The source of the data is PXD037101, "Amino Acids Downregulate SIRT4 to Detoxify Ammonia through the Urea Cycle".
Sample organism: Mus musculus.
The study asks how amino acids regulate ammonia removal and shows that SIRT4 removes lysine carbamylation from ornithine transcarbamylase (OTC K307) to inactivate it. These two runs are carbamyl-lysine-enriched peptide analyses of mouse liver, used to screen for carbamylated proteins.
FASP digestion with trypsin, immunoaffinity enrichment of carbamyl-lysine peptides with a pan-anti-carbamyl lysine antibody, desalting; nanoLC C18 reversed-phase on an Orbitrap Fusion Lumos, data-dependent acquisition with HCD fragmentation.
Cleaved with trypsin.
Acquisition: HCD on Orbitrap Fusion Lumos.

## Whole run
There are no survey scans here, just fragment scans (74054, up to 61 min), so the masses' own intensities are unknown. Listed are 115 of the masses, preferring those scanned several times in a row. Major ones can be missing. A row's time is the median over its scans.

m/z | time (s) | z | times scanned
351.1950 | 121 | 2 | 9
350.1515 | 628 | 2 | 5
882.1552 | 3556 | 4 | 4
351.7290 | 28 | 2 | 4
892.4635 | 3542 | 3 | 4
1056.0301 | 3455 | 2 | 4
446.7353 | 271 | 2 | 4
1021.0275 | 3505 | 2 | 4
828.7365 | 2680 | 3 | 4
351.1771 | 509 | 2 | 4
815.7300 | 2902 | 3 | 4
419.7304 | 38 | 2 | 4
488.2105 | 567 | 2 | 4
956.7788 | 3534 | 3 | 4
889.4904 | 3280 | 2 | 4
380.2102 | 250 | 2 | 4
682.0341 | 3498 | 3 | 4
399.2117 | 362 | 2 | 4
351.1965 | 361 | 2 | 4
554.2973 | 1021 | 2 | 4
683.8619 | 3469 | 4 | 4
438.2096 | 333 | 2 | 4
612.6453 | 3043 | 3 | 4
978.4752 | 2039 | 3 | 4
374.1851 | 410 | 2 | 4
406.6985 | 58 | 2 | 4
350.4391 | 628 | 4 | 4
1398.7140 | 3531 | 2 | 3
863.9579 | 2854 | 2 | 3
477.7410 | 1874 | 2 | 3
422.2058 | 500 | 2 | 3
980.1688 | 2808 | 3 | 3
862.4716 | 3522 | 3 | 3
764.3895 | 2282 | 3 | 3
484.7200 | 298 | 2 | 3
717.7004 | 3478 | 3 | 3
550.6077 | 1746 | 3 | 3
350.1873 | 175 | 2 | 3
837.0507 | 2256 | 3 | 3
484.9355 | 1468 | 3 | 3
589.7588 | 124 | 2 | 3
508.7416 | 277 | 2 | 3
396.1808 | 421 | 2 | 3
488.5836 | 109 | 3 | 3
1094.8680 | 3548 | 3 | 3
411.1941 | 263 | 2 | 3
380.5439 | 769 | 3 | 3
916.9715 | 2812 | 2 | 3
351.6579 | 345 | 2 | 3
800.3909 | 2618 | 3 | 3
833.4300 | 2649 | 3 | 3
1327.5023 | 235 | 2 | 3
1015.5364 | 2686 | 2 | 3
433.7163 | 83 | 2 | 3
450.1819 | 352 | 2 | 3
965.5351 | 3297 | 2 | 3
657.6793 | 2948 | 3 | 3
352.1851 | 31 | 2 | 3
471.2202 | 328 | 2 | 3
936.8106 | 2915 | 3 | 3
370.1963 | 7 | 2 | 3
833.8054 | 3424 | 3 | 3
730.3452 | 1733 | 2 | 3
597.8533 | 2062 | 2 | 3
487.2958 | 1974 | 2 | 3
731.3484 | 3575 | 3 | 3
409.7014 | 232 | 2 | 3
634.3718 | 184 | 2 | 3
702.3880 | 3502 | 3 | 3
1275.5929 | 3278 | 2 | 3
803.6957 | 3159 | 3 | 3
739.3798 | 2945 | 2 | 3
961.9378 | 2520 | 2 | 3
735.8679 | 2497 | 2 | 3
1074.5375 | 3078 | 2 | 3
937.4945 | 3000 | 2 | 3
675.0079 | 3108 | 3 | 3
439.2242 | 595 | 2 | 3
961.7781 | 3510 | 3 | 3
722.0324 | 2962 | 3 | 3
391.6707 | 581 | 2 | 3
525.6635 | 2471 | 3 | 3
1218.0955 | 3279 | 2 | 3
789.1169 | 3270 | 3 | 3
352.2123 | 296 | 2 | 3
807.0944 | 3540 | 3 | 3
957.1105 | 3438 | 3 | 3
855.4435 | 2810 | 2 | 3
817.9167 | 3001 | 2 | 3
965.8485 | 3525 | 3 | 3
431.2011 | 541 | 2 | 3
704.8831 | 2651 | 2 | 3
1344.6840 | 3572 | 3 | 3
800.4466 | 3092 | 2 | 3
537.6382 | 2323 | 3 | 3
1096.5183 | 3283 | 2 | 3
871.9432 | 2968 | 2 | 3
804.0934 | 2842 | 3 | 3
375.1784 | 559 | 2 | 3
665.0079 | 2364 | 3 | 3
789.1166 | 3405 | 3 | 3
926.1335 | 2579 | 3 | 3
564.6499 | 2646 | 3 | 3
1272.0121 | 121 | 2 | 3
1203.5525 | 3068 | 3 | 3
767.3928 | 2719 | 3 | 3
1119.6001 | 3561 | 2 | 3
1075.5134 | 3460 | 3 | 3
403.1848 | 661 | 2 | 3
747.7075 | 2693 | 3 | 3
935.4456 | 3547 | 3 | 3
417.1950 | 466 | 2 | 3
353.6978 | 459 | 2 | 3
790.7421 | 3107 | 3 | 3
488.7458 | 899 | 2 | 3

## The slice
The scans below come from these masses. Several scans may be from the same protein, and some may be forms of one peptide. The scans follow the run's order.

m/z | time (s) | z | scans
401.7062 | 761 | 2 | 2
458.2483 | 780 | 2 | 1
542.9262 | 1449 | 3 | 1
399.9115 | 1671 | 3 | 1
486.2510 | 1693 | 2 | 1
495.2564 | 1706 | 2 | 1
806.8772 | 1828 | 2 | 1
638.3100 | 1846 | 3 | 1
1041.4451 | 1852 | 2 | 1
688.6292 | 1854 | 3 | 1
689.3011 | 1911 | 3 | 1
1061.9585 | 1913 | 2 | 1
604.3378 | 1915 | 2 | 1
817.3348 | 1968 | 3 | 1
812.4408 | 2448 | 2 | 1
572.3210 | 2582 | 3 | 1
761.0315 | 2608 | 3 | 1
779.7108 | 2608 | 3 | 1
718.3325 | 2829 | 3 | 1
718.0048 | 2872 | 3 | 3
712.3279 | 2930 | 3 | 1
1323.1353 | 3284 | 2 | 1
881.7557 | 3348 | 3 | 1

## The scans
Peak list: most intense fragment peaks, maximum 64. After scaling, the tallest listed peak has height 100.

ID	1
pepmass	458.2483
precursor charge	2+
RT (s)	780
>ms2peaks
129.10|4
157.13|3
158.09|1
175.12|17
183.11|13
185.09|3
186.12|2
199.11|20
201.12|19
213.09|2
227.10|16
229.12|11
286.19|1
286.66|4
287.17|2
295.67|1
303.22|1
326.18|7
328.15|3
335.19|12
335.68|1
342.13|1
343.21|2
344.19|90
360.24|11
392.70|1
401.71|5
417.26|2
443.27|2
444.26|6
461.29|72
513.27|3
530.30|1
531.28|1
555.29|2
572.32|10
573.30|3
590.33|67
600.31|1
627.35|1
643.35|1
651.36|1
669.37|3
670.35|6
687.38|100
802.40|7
Best hit: LDPETGKR (99%)
Protein: Regucalcin (Rgn, Q64374)
What each peak is:
158.09  y1-NH3
175.12  y1
185.09  internal-DP-CO
186.12  internal-GK
199.11  internal-PE-CO
201.12  a2
213.09  internal-DP
227.10  internal-PE
229.12  b2
286.19  y2-NH3
286.66  y5-H2O 2+
287.17  internal-TGK
295.67  y5 2+
303.22  y2
328.15  internal-PET
335.19  y6-H2O 2+
335.68  y6-NH3 2+
342.13  internal-DPE
343.21  y3-NH3
344.19  y6 2+
360.24  y3
392.70  y7-H2O 2+
401.71  y7 2+
443.27  y4-H2O
444.26  y4-NH3
461.29  y4
513.27  internal-PETGK
572.32  y5-H2O
573.30  y5-NH3
590.33  y5
669.37  y6-H2O
670.35  y6-NH3
687.38  y6
802.40  y7

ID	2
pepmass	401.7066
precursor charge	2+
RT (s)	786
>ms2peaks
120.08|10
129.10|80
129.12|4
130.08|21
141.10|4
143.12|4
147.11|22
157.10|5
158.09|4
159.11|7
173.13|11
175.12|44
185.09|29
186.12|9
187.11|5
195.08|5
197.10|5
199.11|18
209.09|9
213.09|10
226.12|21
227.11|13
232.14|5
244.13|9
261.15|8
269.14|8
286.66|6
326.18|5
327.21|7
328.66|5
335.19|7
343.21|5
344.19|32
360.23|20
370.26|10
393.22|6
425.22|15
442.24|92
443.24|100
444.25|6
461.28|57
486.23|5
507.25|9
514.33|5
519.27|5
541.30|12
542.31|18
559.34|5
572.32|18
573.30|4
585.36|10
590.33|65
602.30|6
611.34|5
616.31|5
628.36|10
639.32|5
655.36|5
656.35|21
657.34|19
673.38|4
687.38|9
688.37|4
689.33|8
Relative to scan 1, this peptide measures about 113.08 Da lighter. Recurring here: scan 1's y1, y3, y4, y5, y6 and y6 2+.
Best hit: DPETGKR (98%)
Protein: Regucalcin (Rgn, Q64374)
What each peak is:
158.09  y1-NH3
175.12  y1
185.09  a2
195.08  b2-H2O
213.09  b2
286.66  y5-H2O 2+
335.19  y6-H2O 2+
343.21  y3-NH3
344.19  y6 2+
360.23  y3
444.25  y4-NH3
461.28  y4
572.32  y5-H2O
573.30  y5-NH3
590.33  y5
687.38  y6

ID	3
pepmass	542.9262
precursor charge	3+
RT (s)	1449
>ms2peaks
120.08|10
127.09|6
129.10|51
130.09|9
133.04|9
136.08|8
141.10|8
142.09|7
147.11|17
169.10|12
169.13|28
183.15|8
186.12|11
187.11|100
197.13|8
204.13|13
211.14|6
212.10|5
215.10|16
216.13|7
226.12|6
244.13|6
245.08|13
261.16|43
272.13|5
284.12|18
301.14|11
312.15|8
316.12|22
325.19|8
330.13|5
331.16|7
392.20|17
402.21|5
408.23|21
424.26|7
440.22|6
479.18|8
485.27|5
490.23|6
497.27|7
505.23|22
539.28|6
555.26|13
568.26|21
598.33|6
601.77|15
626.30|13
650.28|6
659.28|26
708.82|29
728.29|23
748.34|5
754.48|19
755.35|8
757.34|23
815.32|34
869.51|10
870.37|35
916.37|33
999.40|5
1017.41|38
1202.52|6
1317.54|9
Best hit: LPVDK(cam)TTSC(cam)C(cam)FGGK (75%)
Protein: Regucalcin (Rgn, Q64374), if the peptide is right
What each peak is:
120.08  imm. F
129.10  y1-H2O
130.09  y1-NH3
133.04  imm. C(cam)
147.11  y1
169.13  internal-PV-CO
183.15  a2
186.12  y2-H2O
187.11  y2-NH3
197.13  internal-PV
204.13  y2
211.14  b2
215.10  internal-VD
244.13  y3-NH3
261.16  y3
312.15  internal-PVD
408.23  y4
497.27  internal-PVDK(cam)
505.23  y13 3+
568.26  y5
601.77  y10 2+
650.28  y11-H2O 2+
659.28  y11 2+
708.82  y12 2+
728.29  y6
748.34  y13-H2O 2+
757.34  y13 2+
815.32  y7
916.37  y8
999.40  y9-H2O
1017.41  y9
1202.52  y10

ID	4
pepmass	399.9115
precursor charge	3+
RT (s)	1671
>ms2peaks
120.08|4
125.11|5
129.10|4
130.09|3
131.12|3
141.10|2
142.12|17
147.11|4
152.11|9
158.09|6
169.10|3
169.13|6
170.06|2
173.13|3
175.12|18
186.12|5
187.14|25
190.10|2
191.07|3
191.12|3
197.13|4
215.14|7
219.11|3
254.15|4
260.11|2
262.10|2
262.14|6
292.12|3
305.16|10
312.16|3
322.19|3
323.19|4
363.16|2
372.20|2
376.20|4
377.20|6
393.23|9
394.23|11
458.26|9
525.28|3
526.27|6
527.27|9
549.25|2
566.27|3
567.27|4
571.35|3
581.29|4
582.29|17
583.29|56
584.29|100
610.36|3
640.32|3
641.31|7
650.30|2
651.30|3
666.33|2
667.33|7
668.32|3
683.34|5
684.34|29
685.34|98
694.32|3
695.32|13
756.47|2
Best hit: LQTVK(cam)LPVDK (35%)
Protein: Regucalcin (Rgn, Q64374), if the peptide is right
What each peak is:
129.10  y1-H2O
130.09  y1-NH3
147.11  y1
262.14  y2
458.26  y4
571.35  y5
610.36  b5-NH3
756.47  y6

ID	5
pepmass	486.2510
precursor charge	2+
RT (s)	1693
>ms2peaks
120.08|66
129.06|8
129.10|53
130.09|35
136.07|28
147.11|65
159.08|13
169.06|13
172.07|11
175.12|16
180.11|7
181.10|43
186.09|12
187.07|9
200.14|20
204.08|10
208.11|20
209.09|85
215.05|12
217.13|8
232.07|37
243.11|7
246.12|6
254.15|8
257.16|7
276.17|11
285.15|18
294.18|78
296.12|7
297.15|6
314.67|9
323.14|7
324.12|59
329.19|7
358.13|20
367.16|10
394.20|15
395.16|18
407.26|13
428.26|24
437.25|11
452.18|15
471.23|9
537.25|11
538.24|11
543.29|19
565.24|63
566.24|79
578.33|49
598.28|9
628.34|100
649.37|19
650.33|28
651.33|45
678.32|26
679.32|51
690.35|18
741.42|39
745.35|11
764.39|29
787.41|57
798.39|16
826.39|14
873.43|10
Best hit: QPD(-h2o)AGNIFK (40%)
Protein: Regucalcin (Rgn, Q64374), if the peptide is right
What each peak is:
120.08  imm. F
129.10  y1-H2O
130.09  y1-NH3
147.11  y1
208.11  b2-H2O
209.09  b2-NH3
243.11  internal-AGN
276.17  y2-H2O
285.15  internal-GNI
294.18  y2
323.14  b3
407.26  y3
565.24  b6
578.33  y5
649.37  y6
650.33  a7
678.32  b7

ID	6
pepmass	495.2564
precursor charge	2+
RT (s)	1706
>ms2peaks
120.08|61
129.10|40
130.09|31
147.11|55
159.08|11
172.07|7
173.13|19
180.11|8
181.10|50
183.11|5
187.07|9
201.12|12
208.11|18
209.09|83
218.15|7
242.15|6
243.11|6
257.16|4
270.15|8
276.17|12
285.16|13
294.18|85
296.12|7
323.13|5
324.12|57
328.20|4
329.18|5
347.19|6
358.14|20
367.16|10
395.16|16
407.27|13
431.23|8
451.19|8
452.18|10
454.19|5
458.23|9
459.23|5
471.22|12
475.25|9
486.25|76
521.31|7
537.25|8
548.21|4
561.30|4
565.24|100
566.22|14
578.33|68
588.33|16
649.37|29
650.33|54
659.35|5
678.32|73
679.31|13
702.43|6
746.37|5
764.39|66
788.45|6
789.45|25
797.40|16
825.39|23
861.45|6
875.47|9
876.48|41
Best hit: QPDAGNIFK (99%)
Protein: Regucalcin (Rgn, Q64374)
What each peak is:
120.08  imm. F
129.10  y1-H2O
130.09  y1-NH3
147.11  y1
159.08  internal-DA-CO
172.07  internal-GN
187.07  internal-DA
208.11  b2-H2O
209.09  b2-NH3
243.11  internal-AGN
276.17  y2-H2O
285.16  internal-GNI
294.18  y2
323.13  b3-H2O
324.12  b3-NH3
358.14  internal-DAGN
395.16  b4-NH3
407.27  y3
431.23  y8 2+
451.19  b5-H2O
452.18  b5-NH3
486.25  precursor-H2O 2+
521.31  y4
561.30  y5-NH3
565.24  b6-H2O
566.22  b6-NH3
578.33  y5
649.37  y6
678.32  b7-H2O
679.31  b7-NH3
764.39  y7
825.39  b8-H2O
861.45  y8

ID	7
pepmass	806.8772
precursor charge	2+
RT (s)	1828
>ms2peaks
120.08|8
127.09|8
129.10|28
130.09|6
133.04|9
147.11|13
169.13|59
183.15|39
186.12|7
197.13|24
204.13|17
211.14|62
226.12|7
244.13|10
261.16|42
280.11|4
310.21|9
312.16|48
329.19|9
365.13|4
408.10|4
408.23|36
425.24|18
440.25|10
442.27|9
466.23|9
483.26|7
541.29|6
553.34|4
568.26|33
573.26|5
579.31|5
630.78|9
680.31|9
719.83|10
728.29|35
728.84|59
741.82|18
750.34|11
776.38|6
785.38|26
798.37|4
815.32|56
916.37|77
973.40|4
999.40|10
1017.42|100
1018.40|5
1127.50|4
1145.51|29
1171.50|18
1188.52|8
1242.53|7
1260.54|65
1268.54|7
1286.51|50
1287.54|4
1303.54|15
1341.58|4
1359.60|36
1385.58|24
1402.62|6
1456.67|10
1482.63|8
Best hit: no reliable match

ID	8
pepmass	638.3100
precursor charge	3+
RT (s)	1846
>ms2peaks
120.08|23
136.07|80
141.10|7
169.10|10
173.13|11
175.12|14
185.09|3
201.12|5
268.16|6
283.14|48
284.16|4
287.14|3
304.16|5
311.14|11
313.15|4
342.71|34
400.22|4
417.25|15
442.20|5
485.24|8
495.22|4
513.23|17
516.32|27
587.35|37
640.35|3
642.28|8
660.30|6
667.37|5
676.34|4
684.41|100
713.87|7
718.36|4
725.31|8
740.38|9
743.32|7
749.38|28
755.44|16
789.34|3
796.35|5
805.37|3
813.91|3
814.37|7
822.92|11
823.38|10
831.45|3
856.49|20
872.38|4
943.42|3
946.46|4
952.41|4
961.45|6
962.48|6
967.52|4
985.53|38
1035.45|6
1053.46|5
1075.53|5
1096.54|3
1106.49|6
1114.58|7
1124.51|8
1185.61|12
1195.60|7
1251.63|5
Best hit: YFAGTM(cam)AEETAPAVLER (50%); alternatively (cam)-YFAGTMAEETAPAVLER (10%)
Protein: Regucalcin (Rgn, Q64374), if the peptide is right
What each peak is under the best match:
120.08  imm. F
136.07  imm. Y
141.10  internal-AP-CO
169.10  internal-AP
175.12  y1
268.16  internal-PAV
283.14  a2
287.14  y2-NH3
304.16  y2
311.14  b2
342.71  y6 2+
400.22  y3-NH3
417.25  y3
516.32  y4
587.35  y5
667.37  y6-NH3
684.41  y6
755.44  y7
856.49  y8
967.52  y9-H2O
985.53  y9
1114.58  y10
1185.61  y11

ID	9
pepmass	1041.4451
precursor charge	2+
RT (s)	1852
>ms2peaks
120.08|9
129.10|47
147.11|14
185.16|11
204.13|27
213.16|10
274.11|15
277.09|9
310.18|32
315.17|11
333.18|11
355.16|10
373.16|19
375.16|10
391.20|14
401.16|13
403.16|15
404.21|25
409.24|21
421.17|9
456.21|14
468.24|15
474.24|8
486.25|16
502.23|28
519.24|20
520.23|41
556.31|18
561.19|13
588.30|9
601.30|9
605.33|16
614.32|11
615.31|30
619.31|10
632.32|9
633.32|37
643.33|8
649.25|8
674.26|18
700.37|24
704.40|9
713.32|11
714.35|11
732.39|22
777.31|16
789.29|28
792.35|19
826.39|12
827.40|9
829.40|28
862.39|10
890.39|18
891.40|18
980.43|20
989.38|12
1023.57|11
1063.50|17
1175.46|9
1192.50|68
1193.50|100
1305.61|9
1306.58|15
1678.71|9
Best hit: M(ox)EKDEQIPDGMC(cam)IDAEGK (99%)
Protein: Regucalcin (Rgn, Q64374)
What each peak is:
129.10  y1-H2O
147.11  y1
204.13  y2
277.09  b2
315.17  y3-H2O
333.18  y3
404.21  y4
456.21  b4-CH4SO
468.24  internal-EQIP
519.24  y5
614.32  y6-H2O
632.32  y6
649.25  b5
674.26  internal-PDGMC(cam)I
777.31  b6
792.35  y7
862.39  a7
890.39  b7
891.40  b7 13C
980.43  y9
1175.46  y11-NH3
1192.50  y11
1193.50  y11 13C
1678.71  b14

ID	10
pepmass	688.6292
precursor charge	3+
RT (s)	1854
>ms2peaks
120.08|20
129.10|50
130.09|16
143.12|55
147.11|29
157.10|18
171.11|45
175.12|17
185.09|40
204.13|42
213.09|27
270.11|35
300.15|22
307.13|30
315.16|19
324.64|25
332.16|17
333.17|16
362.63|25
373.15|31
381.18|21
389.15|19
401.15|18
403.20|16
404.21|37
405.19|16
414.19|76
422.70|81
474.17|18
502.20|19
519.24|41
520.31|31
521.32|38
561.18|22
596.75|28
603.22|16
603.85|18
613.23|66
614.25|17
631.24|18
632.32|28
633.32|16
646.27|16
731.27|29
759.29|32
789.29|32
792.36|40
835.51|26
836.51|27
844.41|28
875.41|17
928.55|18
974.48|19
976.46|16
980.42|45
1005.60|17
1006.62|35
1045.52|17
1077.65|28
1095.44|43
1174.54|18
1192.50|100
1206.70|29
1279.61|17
Best hit: M(ox)EKD(-h2o)EQIPDGMC(cam)IDAEGK (40%); alternatively M(ox)E(-h2o)KDEQIPDGMC(cam)IDAEGK (25%); alternatively M(ox)EKDE(-h2o)QIPDGMC(cam)IDAEGK (15%)
Protein: Regucalcin (Rgn, Q64374), if the peptide is right
What each peak is under the best match:
129.10  y1-H2O
130.09  y1-NH3
147.11  y1
204.13  y2
213.09  b2-CH4SO
270.11  internal-PDG
300.15  internal-IDA
315.16  y3-H2O
333.17  y3
389.15  internal-C(cam)ID
404.21  y4
502.20  b4
519.24  y5
561.18  internal-PDGMC(cam)
596.75  y11 2+
613.23  b5-H2O
631.24  b5
632.32  y6
759.29  b6
792.36  y7
980.42  y9
1095.44  y10
1192.50  y11

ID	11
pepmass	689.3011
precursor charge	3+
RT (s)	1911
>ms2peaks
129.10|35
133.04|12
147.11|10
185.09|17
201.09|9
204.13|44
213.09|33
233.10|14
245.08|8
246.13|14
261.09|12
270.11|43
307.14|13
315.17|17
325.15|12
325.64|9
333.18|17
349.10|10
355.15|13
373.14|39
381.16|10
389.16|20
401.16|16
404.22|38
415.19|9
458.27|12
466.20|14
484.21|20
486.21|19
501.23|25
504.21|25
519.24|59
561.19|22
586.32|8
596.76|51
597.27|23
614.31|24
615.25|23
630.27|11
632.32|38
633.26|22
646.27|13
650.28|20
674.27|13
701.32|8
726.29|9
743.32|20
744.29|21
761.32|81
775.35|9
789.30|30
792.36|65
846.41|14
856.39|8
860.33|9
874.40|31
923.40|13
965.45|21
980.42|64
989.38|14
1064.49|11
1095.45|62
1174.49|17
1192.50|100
Compared with scan 9, this peptide measures about 15.99 Da lighter. Shared peaks include scan 9's y2, y3, y4, y5, y6, y7, y9 and y11. Shifted by that mass: scan 9's b2 to 261.09, b5 to 633.26, b6 to 761.32, b7 to 874.40.
Best hit: MEKDEQIPDGMC(cam)IDAEGK (99%)
Protein: Regucalcin (Rgn, Q64374)
What each peak is:
129.10  y1-H2O
133.04  imm. C(cam)
147.11  y1
185.09  internal-PD-CO
201.09  internal-AE
204.13  y2
213.09  internal-PD
233.10  a2
245.08  internal-DE
261.09  b2
270.11  internal-PDG
315.17  y3-H2O
333.18  y3
349.10  internal-GMC(cam)
381.16  b6 2+
404.22  y4
501.23  y5-H2O
504.21  b4
519.24  y5
596.76  y11 2+
614.31  y6-H2O
615.25  b5-H2O
632.32  y6
633.26  b5
674.27  internal-PDGMC(cam)I
744.29  b6-NH3
761.32  b6
792.36  y7
846.41  a7
856.39  b7-H2O
874.40  b7
923.40  y8
980.42  y9
1095.45  y10
1174.49  y11-H2O
1192.50  y11

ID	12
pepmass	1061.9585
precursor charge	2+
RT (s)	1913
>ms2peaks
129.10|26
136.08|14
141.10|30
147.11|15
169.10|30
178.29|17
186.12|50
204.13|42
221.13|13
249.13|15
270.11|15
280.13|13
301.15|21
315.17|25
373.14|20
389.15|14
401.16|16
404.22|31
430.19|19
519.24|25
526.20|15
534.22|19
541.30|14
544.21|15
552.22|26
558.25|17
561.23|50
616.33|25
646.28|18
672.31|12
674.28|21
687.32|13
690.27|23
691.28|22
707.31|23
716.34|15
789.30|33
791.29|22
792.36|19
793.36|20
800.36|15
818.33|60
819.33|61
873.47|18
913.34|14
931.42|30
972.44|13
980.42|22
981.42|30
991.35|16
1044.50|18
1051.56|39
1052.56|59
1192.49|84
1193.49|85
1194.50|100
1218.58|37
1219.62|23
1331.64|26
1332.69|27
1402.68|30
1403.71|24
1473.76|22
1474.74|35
Against scan 11, the neutral mass is about 57.02 Da heavier. Recurring here: that scan's y1, y2, y4, y5, y7, y9 and y11. Shifted by that mass: that scan's b4 to 561.23, b5 to 690.27, b6 to 818.33, b7 to 931.42.
Best hit: MEK(cam)DEQIPDGMC(cam)IDAEGK (65%); alternatively (cam)-MEKDEQIPDGMC(cam)IDAEGK (5%)
Protein: Regucalcin (Rgn, Q64374), if the peptide is right
What each peak is under the best match:
129.10  y1-H2O
147.11  y1
186.12  y2-H2O
204.13  y2
270.11  internal-PDG
315.17  y3-H2O
389.15  internal-C(cam)ID
404.22  y4
430.19  internal-EK(cam)D
519.24  y5
544.21  b4-NH3
558.25  internal-K(cam)DEQ
561.23  b4
690.27  b5
792.36  y7
818.33  b6
819.33  b6 13C
931.42  b7
980.42  y9
1192.49  y11
1193.49  y11 13C
1194.50  y11 13C2

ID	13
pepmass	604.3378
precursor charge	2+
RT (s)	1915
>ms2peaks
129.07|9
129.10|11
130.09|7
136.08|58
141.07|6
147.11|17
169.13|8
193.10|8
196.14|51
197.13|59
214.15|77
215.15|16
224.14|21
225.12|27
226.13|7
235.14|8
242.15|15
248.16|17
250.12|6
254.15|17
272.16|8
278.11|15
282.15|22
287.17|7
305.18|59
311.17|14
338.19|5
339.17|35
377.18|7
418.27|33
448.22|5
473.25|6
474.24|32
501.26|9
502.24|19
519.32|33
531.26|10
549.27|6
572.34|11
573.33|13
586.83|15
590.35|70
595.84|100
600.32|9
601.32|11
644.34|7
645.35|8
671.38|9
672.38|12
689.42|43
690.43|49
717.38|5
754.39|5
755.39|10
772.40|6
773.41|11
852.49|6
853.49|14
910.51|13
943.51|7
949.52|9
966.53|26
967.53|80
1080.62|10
Best hit: QLGGYVATIGTK (99%)
Protein: Regucalcin (Rgn, Q64374)
What each peak is:
129.10  y1-H2O
130.09  y1-NH3
136.08  imm. Y
147.11  y1
214.15  a2
224.14  b2-H2O
225.12  b2-NH3
242.15  b2
248.16  y2
254.15  internal-VAT-H2O
272.16  internal-VAT
278.11  internal-GGY
282.15  b3-NH3
287.17  y3-H2O
305.18  y3
338.19  b4-H2O
339.17  b4-NH3
377.18  internal-GGYV
418.27  y4
519.32  y5
572.34  y6-H2O
573.33  y6-NH3
590.35  y6
600.32  b6-H2O
689.42  y7
772.40  b8-H2O
852.49  y8
966.53  y10

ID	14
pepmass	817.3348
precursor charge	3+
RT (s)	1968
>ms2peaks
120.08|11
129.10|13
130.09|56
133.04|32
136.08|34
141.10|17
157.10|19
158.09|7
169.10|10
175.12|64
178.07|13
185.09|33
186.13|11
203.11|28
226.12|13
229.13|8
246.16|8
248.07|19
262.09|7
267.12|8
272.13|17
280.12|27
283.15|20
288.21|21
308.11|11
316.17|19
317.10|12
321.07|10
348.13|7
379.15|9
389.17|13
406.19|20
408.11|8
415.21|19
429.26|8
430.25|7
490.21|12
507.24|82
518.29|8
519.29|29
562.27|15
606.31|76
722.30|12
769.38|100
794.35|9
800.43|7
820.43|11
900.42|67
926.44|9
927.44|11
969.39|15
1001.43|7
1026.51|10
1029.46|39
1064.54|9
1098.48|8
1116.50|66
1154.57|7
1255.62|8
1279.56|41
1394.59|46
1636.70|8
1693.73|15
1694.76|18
Best hit: TTSC(cam)C(cam)FGGK(cam)DYSEMYVTC(cam)AR (70%)
Protein: Regucalcin (Rgn, Q64374), if the peptide is right
What each peak is:
120.08  imm. F
133.04  imm. C(cam)
136.08  imm. Y
158.09  y1-NH3
185.09  b2-H2O
203.11  b2
229.13  y2-NH3
246.16  y2
248.07  internal-SC(cam)
272.13  b3-H2O
280.12  internal-C(cam)F-CO
308.11  internal-C(cam)F
321.07  internal-C(cam)C(cam)
348.13  internal-SEM
389.17  y3-NH3
406.19  y3
408.11  internal-SC(cam)C(cam)
490.21  y4-NH3
507.24  y4
606.31  y5
769.38  y6
900.42  y7
1029.46  y8
1098.48  y9-H2O
1116.50  y9
1279.56  y10
1394.59  y11

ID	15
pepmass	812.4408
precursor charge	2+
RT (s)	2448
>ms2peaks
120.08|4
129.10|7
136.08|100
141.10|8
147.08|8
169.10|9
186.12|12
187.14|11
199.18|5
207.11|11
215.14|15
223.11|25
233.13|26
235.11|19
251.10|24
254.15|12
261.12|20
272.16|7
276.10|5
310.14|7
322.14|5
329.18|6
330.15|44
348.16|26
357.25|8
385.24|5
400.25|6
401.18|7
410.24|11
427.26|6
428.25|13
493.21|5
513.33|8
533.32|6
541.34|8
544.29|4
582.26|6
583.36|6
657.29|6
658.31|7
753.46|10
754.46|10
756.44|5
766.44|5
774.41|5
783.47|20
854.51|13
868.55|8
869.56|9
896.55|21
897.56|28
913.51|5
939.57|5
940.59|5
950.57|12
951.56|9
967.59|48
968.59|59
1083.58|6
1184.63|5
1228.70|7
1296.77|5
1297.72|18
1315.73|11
Best hit: ITGLGVK(cam)GIAPYSYAG (40%)
Protein: Regucalcin (Rgn, Q64374), if the peptide is right
What each peak is:
136.08  imm. Y
147.08  y2
187.14  a2
215.14  b2
254.15  b3-H2O
272.16  b3
310.14  y3
329.18  internal-TGLG
330.15  internal-PYS-H2O
348.16  internal-PYS
427.26  internal-K(cam)GIA
541.34  b6
582.26  internal-PYSYA
657.29  y6
766.44  b8-NH3
783.47  b8
896.55  b9
950.57  b10-NH3
967.59  b10
1297.72  b13-NH3

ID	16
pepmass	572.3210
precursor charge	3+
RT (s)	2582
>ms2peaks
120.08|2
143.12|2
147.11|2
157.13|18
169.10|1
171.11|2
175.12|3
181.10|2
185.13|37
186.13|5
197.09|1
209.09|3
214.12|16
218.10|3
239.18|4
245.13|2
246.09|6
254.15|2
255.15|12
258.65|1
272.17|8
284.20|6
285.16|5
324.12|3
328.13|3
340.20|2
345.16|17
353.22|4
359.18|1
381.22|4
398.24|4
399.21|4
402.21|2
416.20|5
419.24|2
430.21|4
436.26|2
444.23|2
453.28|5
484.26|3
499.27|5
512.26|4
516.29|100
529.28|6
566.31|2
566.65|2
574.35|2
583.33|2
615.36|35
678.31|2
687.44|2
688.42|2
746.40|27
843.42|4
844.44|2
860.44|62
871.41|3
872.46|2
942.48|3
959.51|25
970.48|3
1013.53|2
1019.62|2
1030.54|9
Best hit: QPDAGNIFK(cam)ITGLGVK (40%)
Protein: Regucalcin (Rgn, Q64374), if the peptide is right
What each peak is:
120.08  imm. F
147.11  y1
209.09  b2-NH3
324.12  b3-NH3
566.31  precursor-H2O 3+
566.65  precursor-NH3 3+
574.35  y6
615.36  y11-NH3 2+
678.31  b7-H2O
687.44  y7
1019.62  y9

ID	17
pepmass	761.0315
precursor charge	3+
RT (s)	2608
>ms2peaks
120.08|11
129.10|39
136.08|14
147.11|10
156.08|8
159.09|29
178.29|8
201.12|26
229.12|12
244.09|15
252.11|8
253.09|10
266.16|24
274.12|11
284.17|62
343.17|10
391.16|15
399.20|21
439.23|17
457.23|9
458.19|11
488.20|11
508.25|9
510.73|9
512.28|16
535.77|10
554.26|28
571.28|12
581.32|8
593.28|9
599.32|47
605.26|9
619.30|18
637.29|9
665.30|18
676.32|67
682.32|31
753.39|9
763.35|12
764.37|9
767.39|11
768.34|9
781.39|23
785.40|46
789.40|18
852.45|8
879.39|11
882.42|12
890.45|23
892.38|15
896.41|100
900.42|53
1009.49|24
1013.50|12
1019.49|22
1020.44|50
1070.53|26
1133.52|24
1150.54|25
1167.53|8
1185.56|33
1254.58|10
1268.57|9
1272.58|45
Best hit: KYFDQVDISN(deam)GLDWSLDHK (99%)
Protein: Regucalcin (Rgn, Q64374)
What each peak is:
120.08  imm. F
129.10  y1-H2O
136.08  imm. Y
147.11  y1
159.09  imm. W
201.12  internal-IS
229.12  internal-DI
244.09  internal-DQ
253.09  internal-DH
266.16  y2-H2O
274.12  internal-WS
284.17  y2
391.16  internal-FDQ
399.20  y3
439.23  b3
512.28  y4
535.77  y9 2+
554.26  b4
593.28  y10 2+
599.32  y5
665.30  b5-NH3
682.32  b5
753.39  a6
764.37  b6-NH3
767.39  y6-H2O
781.39  b6
785.40  y6
879.39  b7-NH3
882.42  y7-H2O
896.41  b7
900.42  y7
1009.49  b8
1013.50  y8
1070.53  y9
1167.53  y10-H2O
1185.56  y10
1254.58  y11-H2O
1268.57  b11
1272.58  y11

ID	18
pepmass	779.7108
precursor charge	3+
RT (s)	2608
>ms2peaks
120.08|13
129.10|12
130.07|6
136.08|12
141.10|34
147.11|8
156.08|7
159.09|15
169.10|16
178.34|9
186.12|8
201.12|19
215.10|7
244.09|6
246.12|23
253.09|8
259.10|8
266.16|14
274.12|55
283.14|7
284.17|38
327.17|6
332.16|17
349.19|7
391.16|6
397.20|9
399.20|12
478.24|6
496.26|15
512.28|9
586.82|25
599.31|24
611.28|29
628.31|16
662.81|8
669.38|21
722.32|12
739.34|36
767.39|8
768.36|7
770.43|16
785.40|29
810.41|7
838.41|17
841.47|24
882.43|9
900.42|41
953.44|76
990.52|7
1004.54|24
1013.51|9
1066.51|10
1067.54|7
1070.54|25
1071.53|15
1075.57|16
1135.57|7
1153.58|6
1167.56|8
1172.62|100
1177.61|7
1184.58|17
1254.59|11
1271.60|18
Compared with scan 17, the neutral mass is about 56.04 Da heavier. Shared peaks include that scan's y2, y3, y4, y5, y6, y7, y8 and y9.
Best hit: (cam)-KYFDQVDISNGLDWSLDHK (55%); alternatively K(cam)YFDQVDISNGLDWSLDHK (35%)
Protein: Regucalcin (Rgn, Q64374)
What each peak is under the best match:
120.08  imm. F
129.10  y1-H2O
136.08  imm. Y
147.11  y1
159.09  imm. W
186.12  b1
201.12  internal-IS
215.10  internal-VD
244.09  internal-DQ
246.12  internal-WS-CO
253.09  internal-DH
259.10  internal-SNG
266.16  y2-H2O
274.12  internal-WS
284.17  y2
332.16  b2-NH3
391.16  internal-FDQ
399.20  y3
478.24  b3-H2O
496.26  b3
512.28  y4
599.31  y5
611.28  b4
662.81  b11 2+
722.32  b5-NH3
739.34  b5
767.39  y6-H2O
768.36  y6-NH3
785.40  y6
838.41  b6
900.42  y7
953.44  b7
1013.51  y8
1066.51  b8
1070.54  y9
1167.56  y10-NH3
1184.58  y10
1254.59  y11-NH3
1271.60  y11

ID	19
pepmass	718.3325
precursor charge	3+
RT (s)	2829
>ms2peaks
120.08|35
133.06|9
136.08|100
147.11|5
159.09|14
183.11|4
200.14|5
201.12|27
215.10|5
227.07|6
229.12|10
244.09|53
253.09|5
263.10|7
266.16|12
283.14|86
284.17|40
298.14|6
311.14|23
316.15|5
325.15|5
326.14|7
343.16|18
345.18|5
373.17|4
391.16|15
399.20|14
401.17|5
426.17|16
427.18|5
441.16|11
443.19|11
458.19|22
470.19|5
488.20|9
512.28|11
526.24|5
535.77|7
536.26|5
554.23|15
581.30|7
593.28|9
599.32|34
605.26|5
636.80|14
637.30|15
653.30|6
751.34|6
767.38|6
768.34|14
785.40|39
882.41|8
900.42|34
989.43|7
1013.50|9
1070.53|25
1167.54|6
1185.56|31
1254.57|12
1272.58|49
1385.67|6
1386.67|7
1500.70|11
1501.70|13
Compared with scan 17, this peptide measures about 128.10 Da lighter. Shared peaks include scan 17's y6, y7, y8, y9, y9 2+, y10, y10 2+ and y11. Shifted by that mass: scan 17's b3 to 311.14 (b2 here), b4 to 426.17 (b3 here), b5 to 554.23 (b4 here), b6 to 653.30 (b5 here).
Best hit: YFDQVDISN(deam)GLDWSLDHK (99%)
Protein: Regucalcin (Rgn, Q64374)
What each peak is:
120.08  imm. F
136.08  imm. Y
147.11  y1
159.09  imm. W
183.11  internal-IS-H2O
201.12  internal-IS
215.10  internal-VD
229.12  internal-DI
244.09  internal-DQ
253.09  internal-DH
263.10  internal-FD
266.16  y2-H2O
283.14  a2
284.17  y2
298.14  internal-DIS-H2O
311.14  b2
316.15  internal-DIS
343.16  internal-DQV
391.16  internal-FDQ
399.20  y3
401.17  internal-N(deam)GLD
426.17  b3
458.19  internal-DQVD
512.28  y4
535.77  y9 2+
554.23  b4
581.30  y5-H2O
593.28  y10 2+
599.32  y5
636.80  y11 2+
637.30  y11 2+ 13C
653.30  b5
767.38  y6-H2O
785.40  y6
882.41  y7-H2O
900.42  y7
1013.50  y8
1070.53  y9
1167.54  y10-H2O
1185.56  y10
1254.57  y11-H2O
1272.58  y11
1385.67  y12
1386.67  y12 13C
1500.70  y13
1501.70  y13 13C

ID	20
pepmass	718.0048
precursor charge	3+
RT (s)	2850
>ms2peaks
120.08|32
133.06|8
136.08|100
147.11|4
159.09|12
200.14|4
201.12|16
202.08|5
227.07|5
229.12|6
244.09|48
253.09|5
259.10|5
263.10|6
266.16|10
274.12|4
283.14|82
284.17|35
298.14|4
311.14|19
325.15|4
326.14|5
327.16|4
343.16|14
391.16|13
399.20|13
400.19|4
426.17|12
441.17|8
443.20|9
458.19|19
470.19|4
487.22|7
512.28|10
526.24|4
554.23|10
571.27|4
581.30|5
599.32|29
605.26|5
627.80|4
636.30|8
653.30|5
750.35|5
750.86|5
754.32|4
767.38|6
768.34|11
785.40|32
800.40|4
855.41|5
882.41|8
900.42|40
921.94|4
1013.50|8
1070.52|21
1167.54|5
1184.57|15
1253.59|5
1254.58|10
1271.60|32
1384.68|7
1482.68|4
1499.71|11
Relative to scan 19, the neutral mass is about 0.98 Da lighter. The peaks in common include that scan's y2, y3, y4, y5, y6, y7, y8 and y9. Shifted by that mass, divided by the ion's charge: scan 19's y10 to 1184.57, y11 to 1271.60, y11 2+ to 636.30, y12 to 1384.68, y13 to 1499.71.
Best hit: YFDQVDISNGLDWSLDHK (99%)
Protein: Regucalcin (Rgn, Q64374)
What each peak is:
120.08  imm. F
136.08  imm. Y
147.11  y1
159.09  imm. W
201.12  internal-IS
202.08  internal-SN
229.12  internal-DI
244.09  internal-DQ
253.09  internal-DH
259.10  internal-SNG
263.10  internal-FD
266.16  y2-H2O
274.12  internal-WS
283.14  a2
284.17  y2
311.14  b2
343.16  internal-DQV
391.16  internal-FDQ
399.20  y3
426.17  b3
458.19  internal-DQVD
512.28  y4
554.23  b4
581.30  y5-H2O
599.32  y5
627.80  y11-NH3 2+
636.30  y11 2+
653.30  b5
750.35  y13 2+
767.38  y6-H2O
785.40  y6
855.41  y15-NH3 2+
882.41  y7-H2O
900.42  y7
1013.50  y8
1070.52  y9
1167.54  y10-NH3
1184.57  y10
1253.59  y11-H2O
1254.58  y11-NH3
1271.60  y11
1384.68  y12
1482.68  y13-NH3
1499.71  y13

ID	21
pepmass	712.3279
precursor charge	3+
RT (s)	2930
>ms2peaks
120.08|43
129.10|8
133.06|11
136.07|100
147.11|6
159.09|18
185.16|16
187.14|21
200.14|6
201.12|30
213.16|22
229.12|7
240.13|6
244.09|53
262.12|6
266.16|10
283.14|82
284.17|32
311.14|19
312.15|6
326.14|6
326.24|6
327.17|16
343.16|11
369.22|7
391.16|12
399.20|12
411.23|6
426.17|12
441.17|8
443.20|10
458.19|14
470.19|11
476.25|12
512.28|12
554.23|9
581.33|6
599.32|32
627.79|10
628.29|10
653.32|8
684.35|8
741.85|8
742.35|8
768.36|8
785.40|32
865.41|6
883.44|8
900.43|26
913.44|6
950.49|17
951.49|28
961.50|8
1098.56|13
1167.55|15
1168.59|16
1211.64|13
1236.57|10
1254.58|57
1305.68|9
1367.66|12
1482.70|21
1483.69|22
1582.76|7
Against scan 20, the neutral mass is about 17.03 Da lighter. Recurring here: scan 20's b4, y1, y2, y3, y4, y5, y6 and y7. Moved by the same mass, divided by the ion's charge: scan 20's y10 to 1167.55, y11 to 1254.58, y11 2+ to 627.79, y12 to 1367.66, y13 to 1482.70.
Best hit: YFDQVDISN(-nh3)GLDWSLDHK (70%)
Protein: Regucalcin (Rgn, Q64374), if the peptide is right
What each peak is:
120.08  imm. F
129.10  y1-H2O
136.07  imm. Y
147.11  y1
159.09  imm. W
201.12  internal-IS
244.09  internal-DQ
266.16  y2-H2O
283.14  a2
284.17  y2
311.14  b2
343.16  internal-DQV
391.16  internal-FDQ
399.20  y3
426.17  b3
458.19  internal-DQVD
512.28  y4
554.23  b4
599.32  y5
627.79  y11 2+
628.29  y11 2+ 13C
684.35  y12 2+
741.85  y13 2+
742.35  y13 2+ 13C
785.40  y6
900.43  y7
1167.55  y10
1236.57  y11-H2O
1254.58  y11
1367.66  y12
1482.70  y13

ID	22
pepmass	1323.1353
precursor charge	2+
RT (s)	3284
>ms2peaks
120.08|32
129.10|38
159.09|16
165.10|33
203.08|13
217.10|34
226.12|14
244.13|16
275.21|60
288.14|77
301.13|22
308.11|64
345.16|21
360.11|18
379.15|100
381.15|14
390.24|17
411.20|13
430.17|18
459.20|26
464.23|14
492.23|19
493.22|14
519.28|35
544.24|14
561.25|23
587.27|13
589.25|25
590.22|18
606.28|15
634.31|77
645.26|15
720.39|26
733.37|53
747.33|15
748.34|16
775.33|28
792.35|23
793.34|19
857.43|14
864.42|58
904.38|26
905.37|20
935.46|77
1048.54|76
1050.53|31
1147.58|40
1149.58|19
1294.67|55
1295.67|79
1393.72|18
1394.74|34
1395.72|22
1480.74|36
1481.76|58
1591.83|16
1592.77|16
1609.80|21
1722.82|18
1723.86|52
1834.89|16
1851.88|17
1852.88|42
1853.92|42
Best hit: FC(cam)ALNWEN(deam)QSVFVLAMVDEDKK isolated at M+1 (40%); alternatively FC(cam)ALNWENQSVFVLAMVDEDKK isolated at M+2 (25%); alternatively FC(cam)ALNWENQ(deam)SVFVLAMVDEDKK isolated at M+1 (20%)
Protein: Regucalcin (Rgn, Q64374)
What each peak is under the best match:
120.08  imm. F
129.10  y1-H2O
159.09  imm. W
203.08  internal-AM
244.13  internal-DK
275.21  y2
301.13  internal-NW
308.11  b2
345.16  internal-C(cam)AL
360.11  internal-DED
379.15  b3
390.24  y3
430.17  internal-NWE
464.23  a4
492.23  b4
519.28  y4
589.25  b5-NH3
606.28  b5
634.31  y5
733.37  y6
775.33  b6-NH3
792.35  b6
864.42  y7
935.46  y8
1048.54  y9
1294.67  y11
1295.67  y11 13C
1723.86  y15
1834.89  y16-H2O
1852.88  y16

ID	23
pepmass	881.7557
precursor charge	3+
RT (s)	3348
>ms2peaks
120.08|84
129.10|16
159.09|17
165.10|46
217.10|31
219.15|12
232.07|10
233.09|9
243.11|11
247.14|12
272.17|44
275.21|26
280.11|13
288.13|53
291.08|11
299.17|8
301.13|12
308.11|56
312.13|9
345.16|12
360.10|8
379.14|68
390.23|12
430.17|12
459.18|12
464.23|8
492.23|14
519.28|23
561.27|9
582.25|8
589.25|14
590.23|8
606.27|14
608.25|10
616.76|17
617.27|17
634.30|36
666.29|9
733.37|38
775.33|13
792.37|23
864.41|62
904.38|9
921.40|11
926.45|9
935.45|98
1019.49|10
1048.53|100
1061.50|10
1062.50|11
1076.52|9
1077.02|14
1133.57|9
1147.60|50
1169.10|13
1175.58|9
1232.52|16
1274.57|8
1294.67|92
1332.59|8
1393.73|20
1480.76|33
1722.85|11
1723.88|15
Best hit: FC(cam)ALNWENQSVFVLAMVDEDKK (99%)
Protein: Regucalcin (Rgn, Q64374)
What each peak is:
120.08  imm. F
129.10  y1-H2O
159.09  imm. W
219.15  internal-VF-CO
232.07  internal-C(cam)A
243.11  internal-NQ
247.14  internal-VF
275.21  y2
280.11  a2
299.17  internal-ALN
301.13  internal-NW
308.11  b2
345.16  internal-C(cam)AL
360.10  internal-DED
379.14  b3
390.23  y3
430.17  internal-NWE
459.18  internal-ENQS
464.23  a4
492.23  b4
519.28  y4
589.25  b5-NH3
606.27  b5
617.27  y5-NH3
634.30  y5
733.37  y6
775.33  b6-NH3
864.41  y7
904.38  b7-NH3
921.40  b7
926.45  y16 2+
935.45  y8
1019.49  y17 2+
1048.53  y9
1076.52  y18 2+
1077.02  y18 2+ 13C
1147.60  y10
1232.52  b10-H2O
1294.67  y11
1332.59  b11-NH3
1393.73  y12
1480.76  y13
1722.85  y15

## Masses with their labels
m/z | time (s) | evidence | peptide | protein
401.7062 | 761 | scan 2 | DPETGKR | Rgn
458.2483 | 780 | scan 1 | LDPETGKR | Rgn
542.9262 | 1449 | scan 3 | LPVDK(cam)TTSC(cam)C(cam)FGGK (uncertain) | Rgn, if the peptide is right
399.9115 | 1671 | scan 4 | LQTVK(cam)LPVDK (only a guess) | Rgn, if the peptide is right
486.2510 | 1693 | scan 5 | QPD(-h2o)AGNIFK (only a guess) | Rgn, if the peptide is right
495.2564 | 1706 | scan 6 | QPDAGNIFK | Rgn
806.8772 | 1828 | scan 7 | unknown | -
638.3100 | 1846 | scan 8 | YFAGTM(cam)AEETAPAVLER (only a guess) | Rgn, if the peptide is right
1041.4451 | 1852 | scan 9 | M(ox)EKDEQIPDGMC(cam)IDAEGK | Rgn
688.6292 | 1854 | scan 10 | M(ox)EKD(-h2o)EQIPDGMC(cam)IDAEGK (only a guess) | Rgn, if the peptide is right
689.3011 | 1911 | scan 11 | MEKDEQIPDGMC(cam)IDAEGK | Rgn
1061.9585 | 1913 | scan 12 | MEK(cam)DEQIPDGMC(cam)IDAEGK (uncertain) | Rgn, if the peptide is right
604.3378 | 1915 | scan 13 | QLGGYVATIGTK | Rgn
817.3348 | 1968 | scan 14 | TTSC(cam)C(cam)FGGK(cam)DYSEMYVTC(cam)AR (uncertain) | Rgn, if the peptide is right
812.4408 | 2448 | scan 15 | ITGLGVK(cam)GIAPYSYAG (only a guess) | Rgn, if the peptide is right
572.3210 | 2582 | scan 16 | QPDAGNIFK(cam)ITGLGVK (only a guess) | Rgn, if the peptide is right
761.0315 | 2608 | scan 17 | KYFDQVDISN(deam)GLDWSLDHK | Rgn
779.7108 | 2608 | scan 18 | (cam)-KYFDQVDISNGLDWSLDHK (site uncertain) | Rgn
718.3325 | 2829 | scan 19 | YFDQVDISN(deam)GLDWSLDHK | Rgn
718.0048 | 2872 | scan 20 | YFDQVDISNGLDWSLDHK | Rgn
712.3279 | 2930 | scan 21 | YFDQVDISN(-nh3)GLDWSLDHK (uncertain) | Rgn, if the peptide is right
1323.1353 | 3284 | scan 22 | FC(cam)ALNWEN(deam)QSVFVLAMVDEDKK isolated at M+1 (uncertain) | Rgn
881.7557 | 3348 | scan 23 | FC(cam)ALNWENQSVFVLAMVDEDKK | Rgn

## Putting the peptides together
- Scans 1, 2, 6, 9, 11, 13, 17, 18, 19, 20, 22 and 23: 8 peptides of Regucalcin (Rgn, Q64374). These scans cover residues 65-98, 145-163, 196-213, 227-234 and 275-283 of its 299 residues. Scans 3, 4, 5, 8, 10, 12, 14, 15, 16 and 21 may belong here too.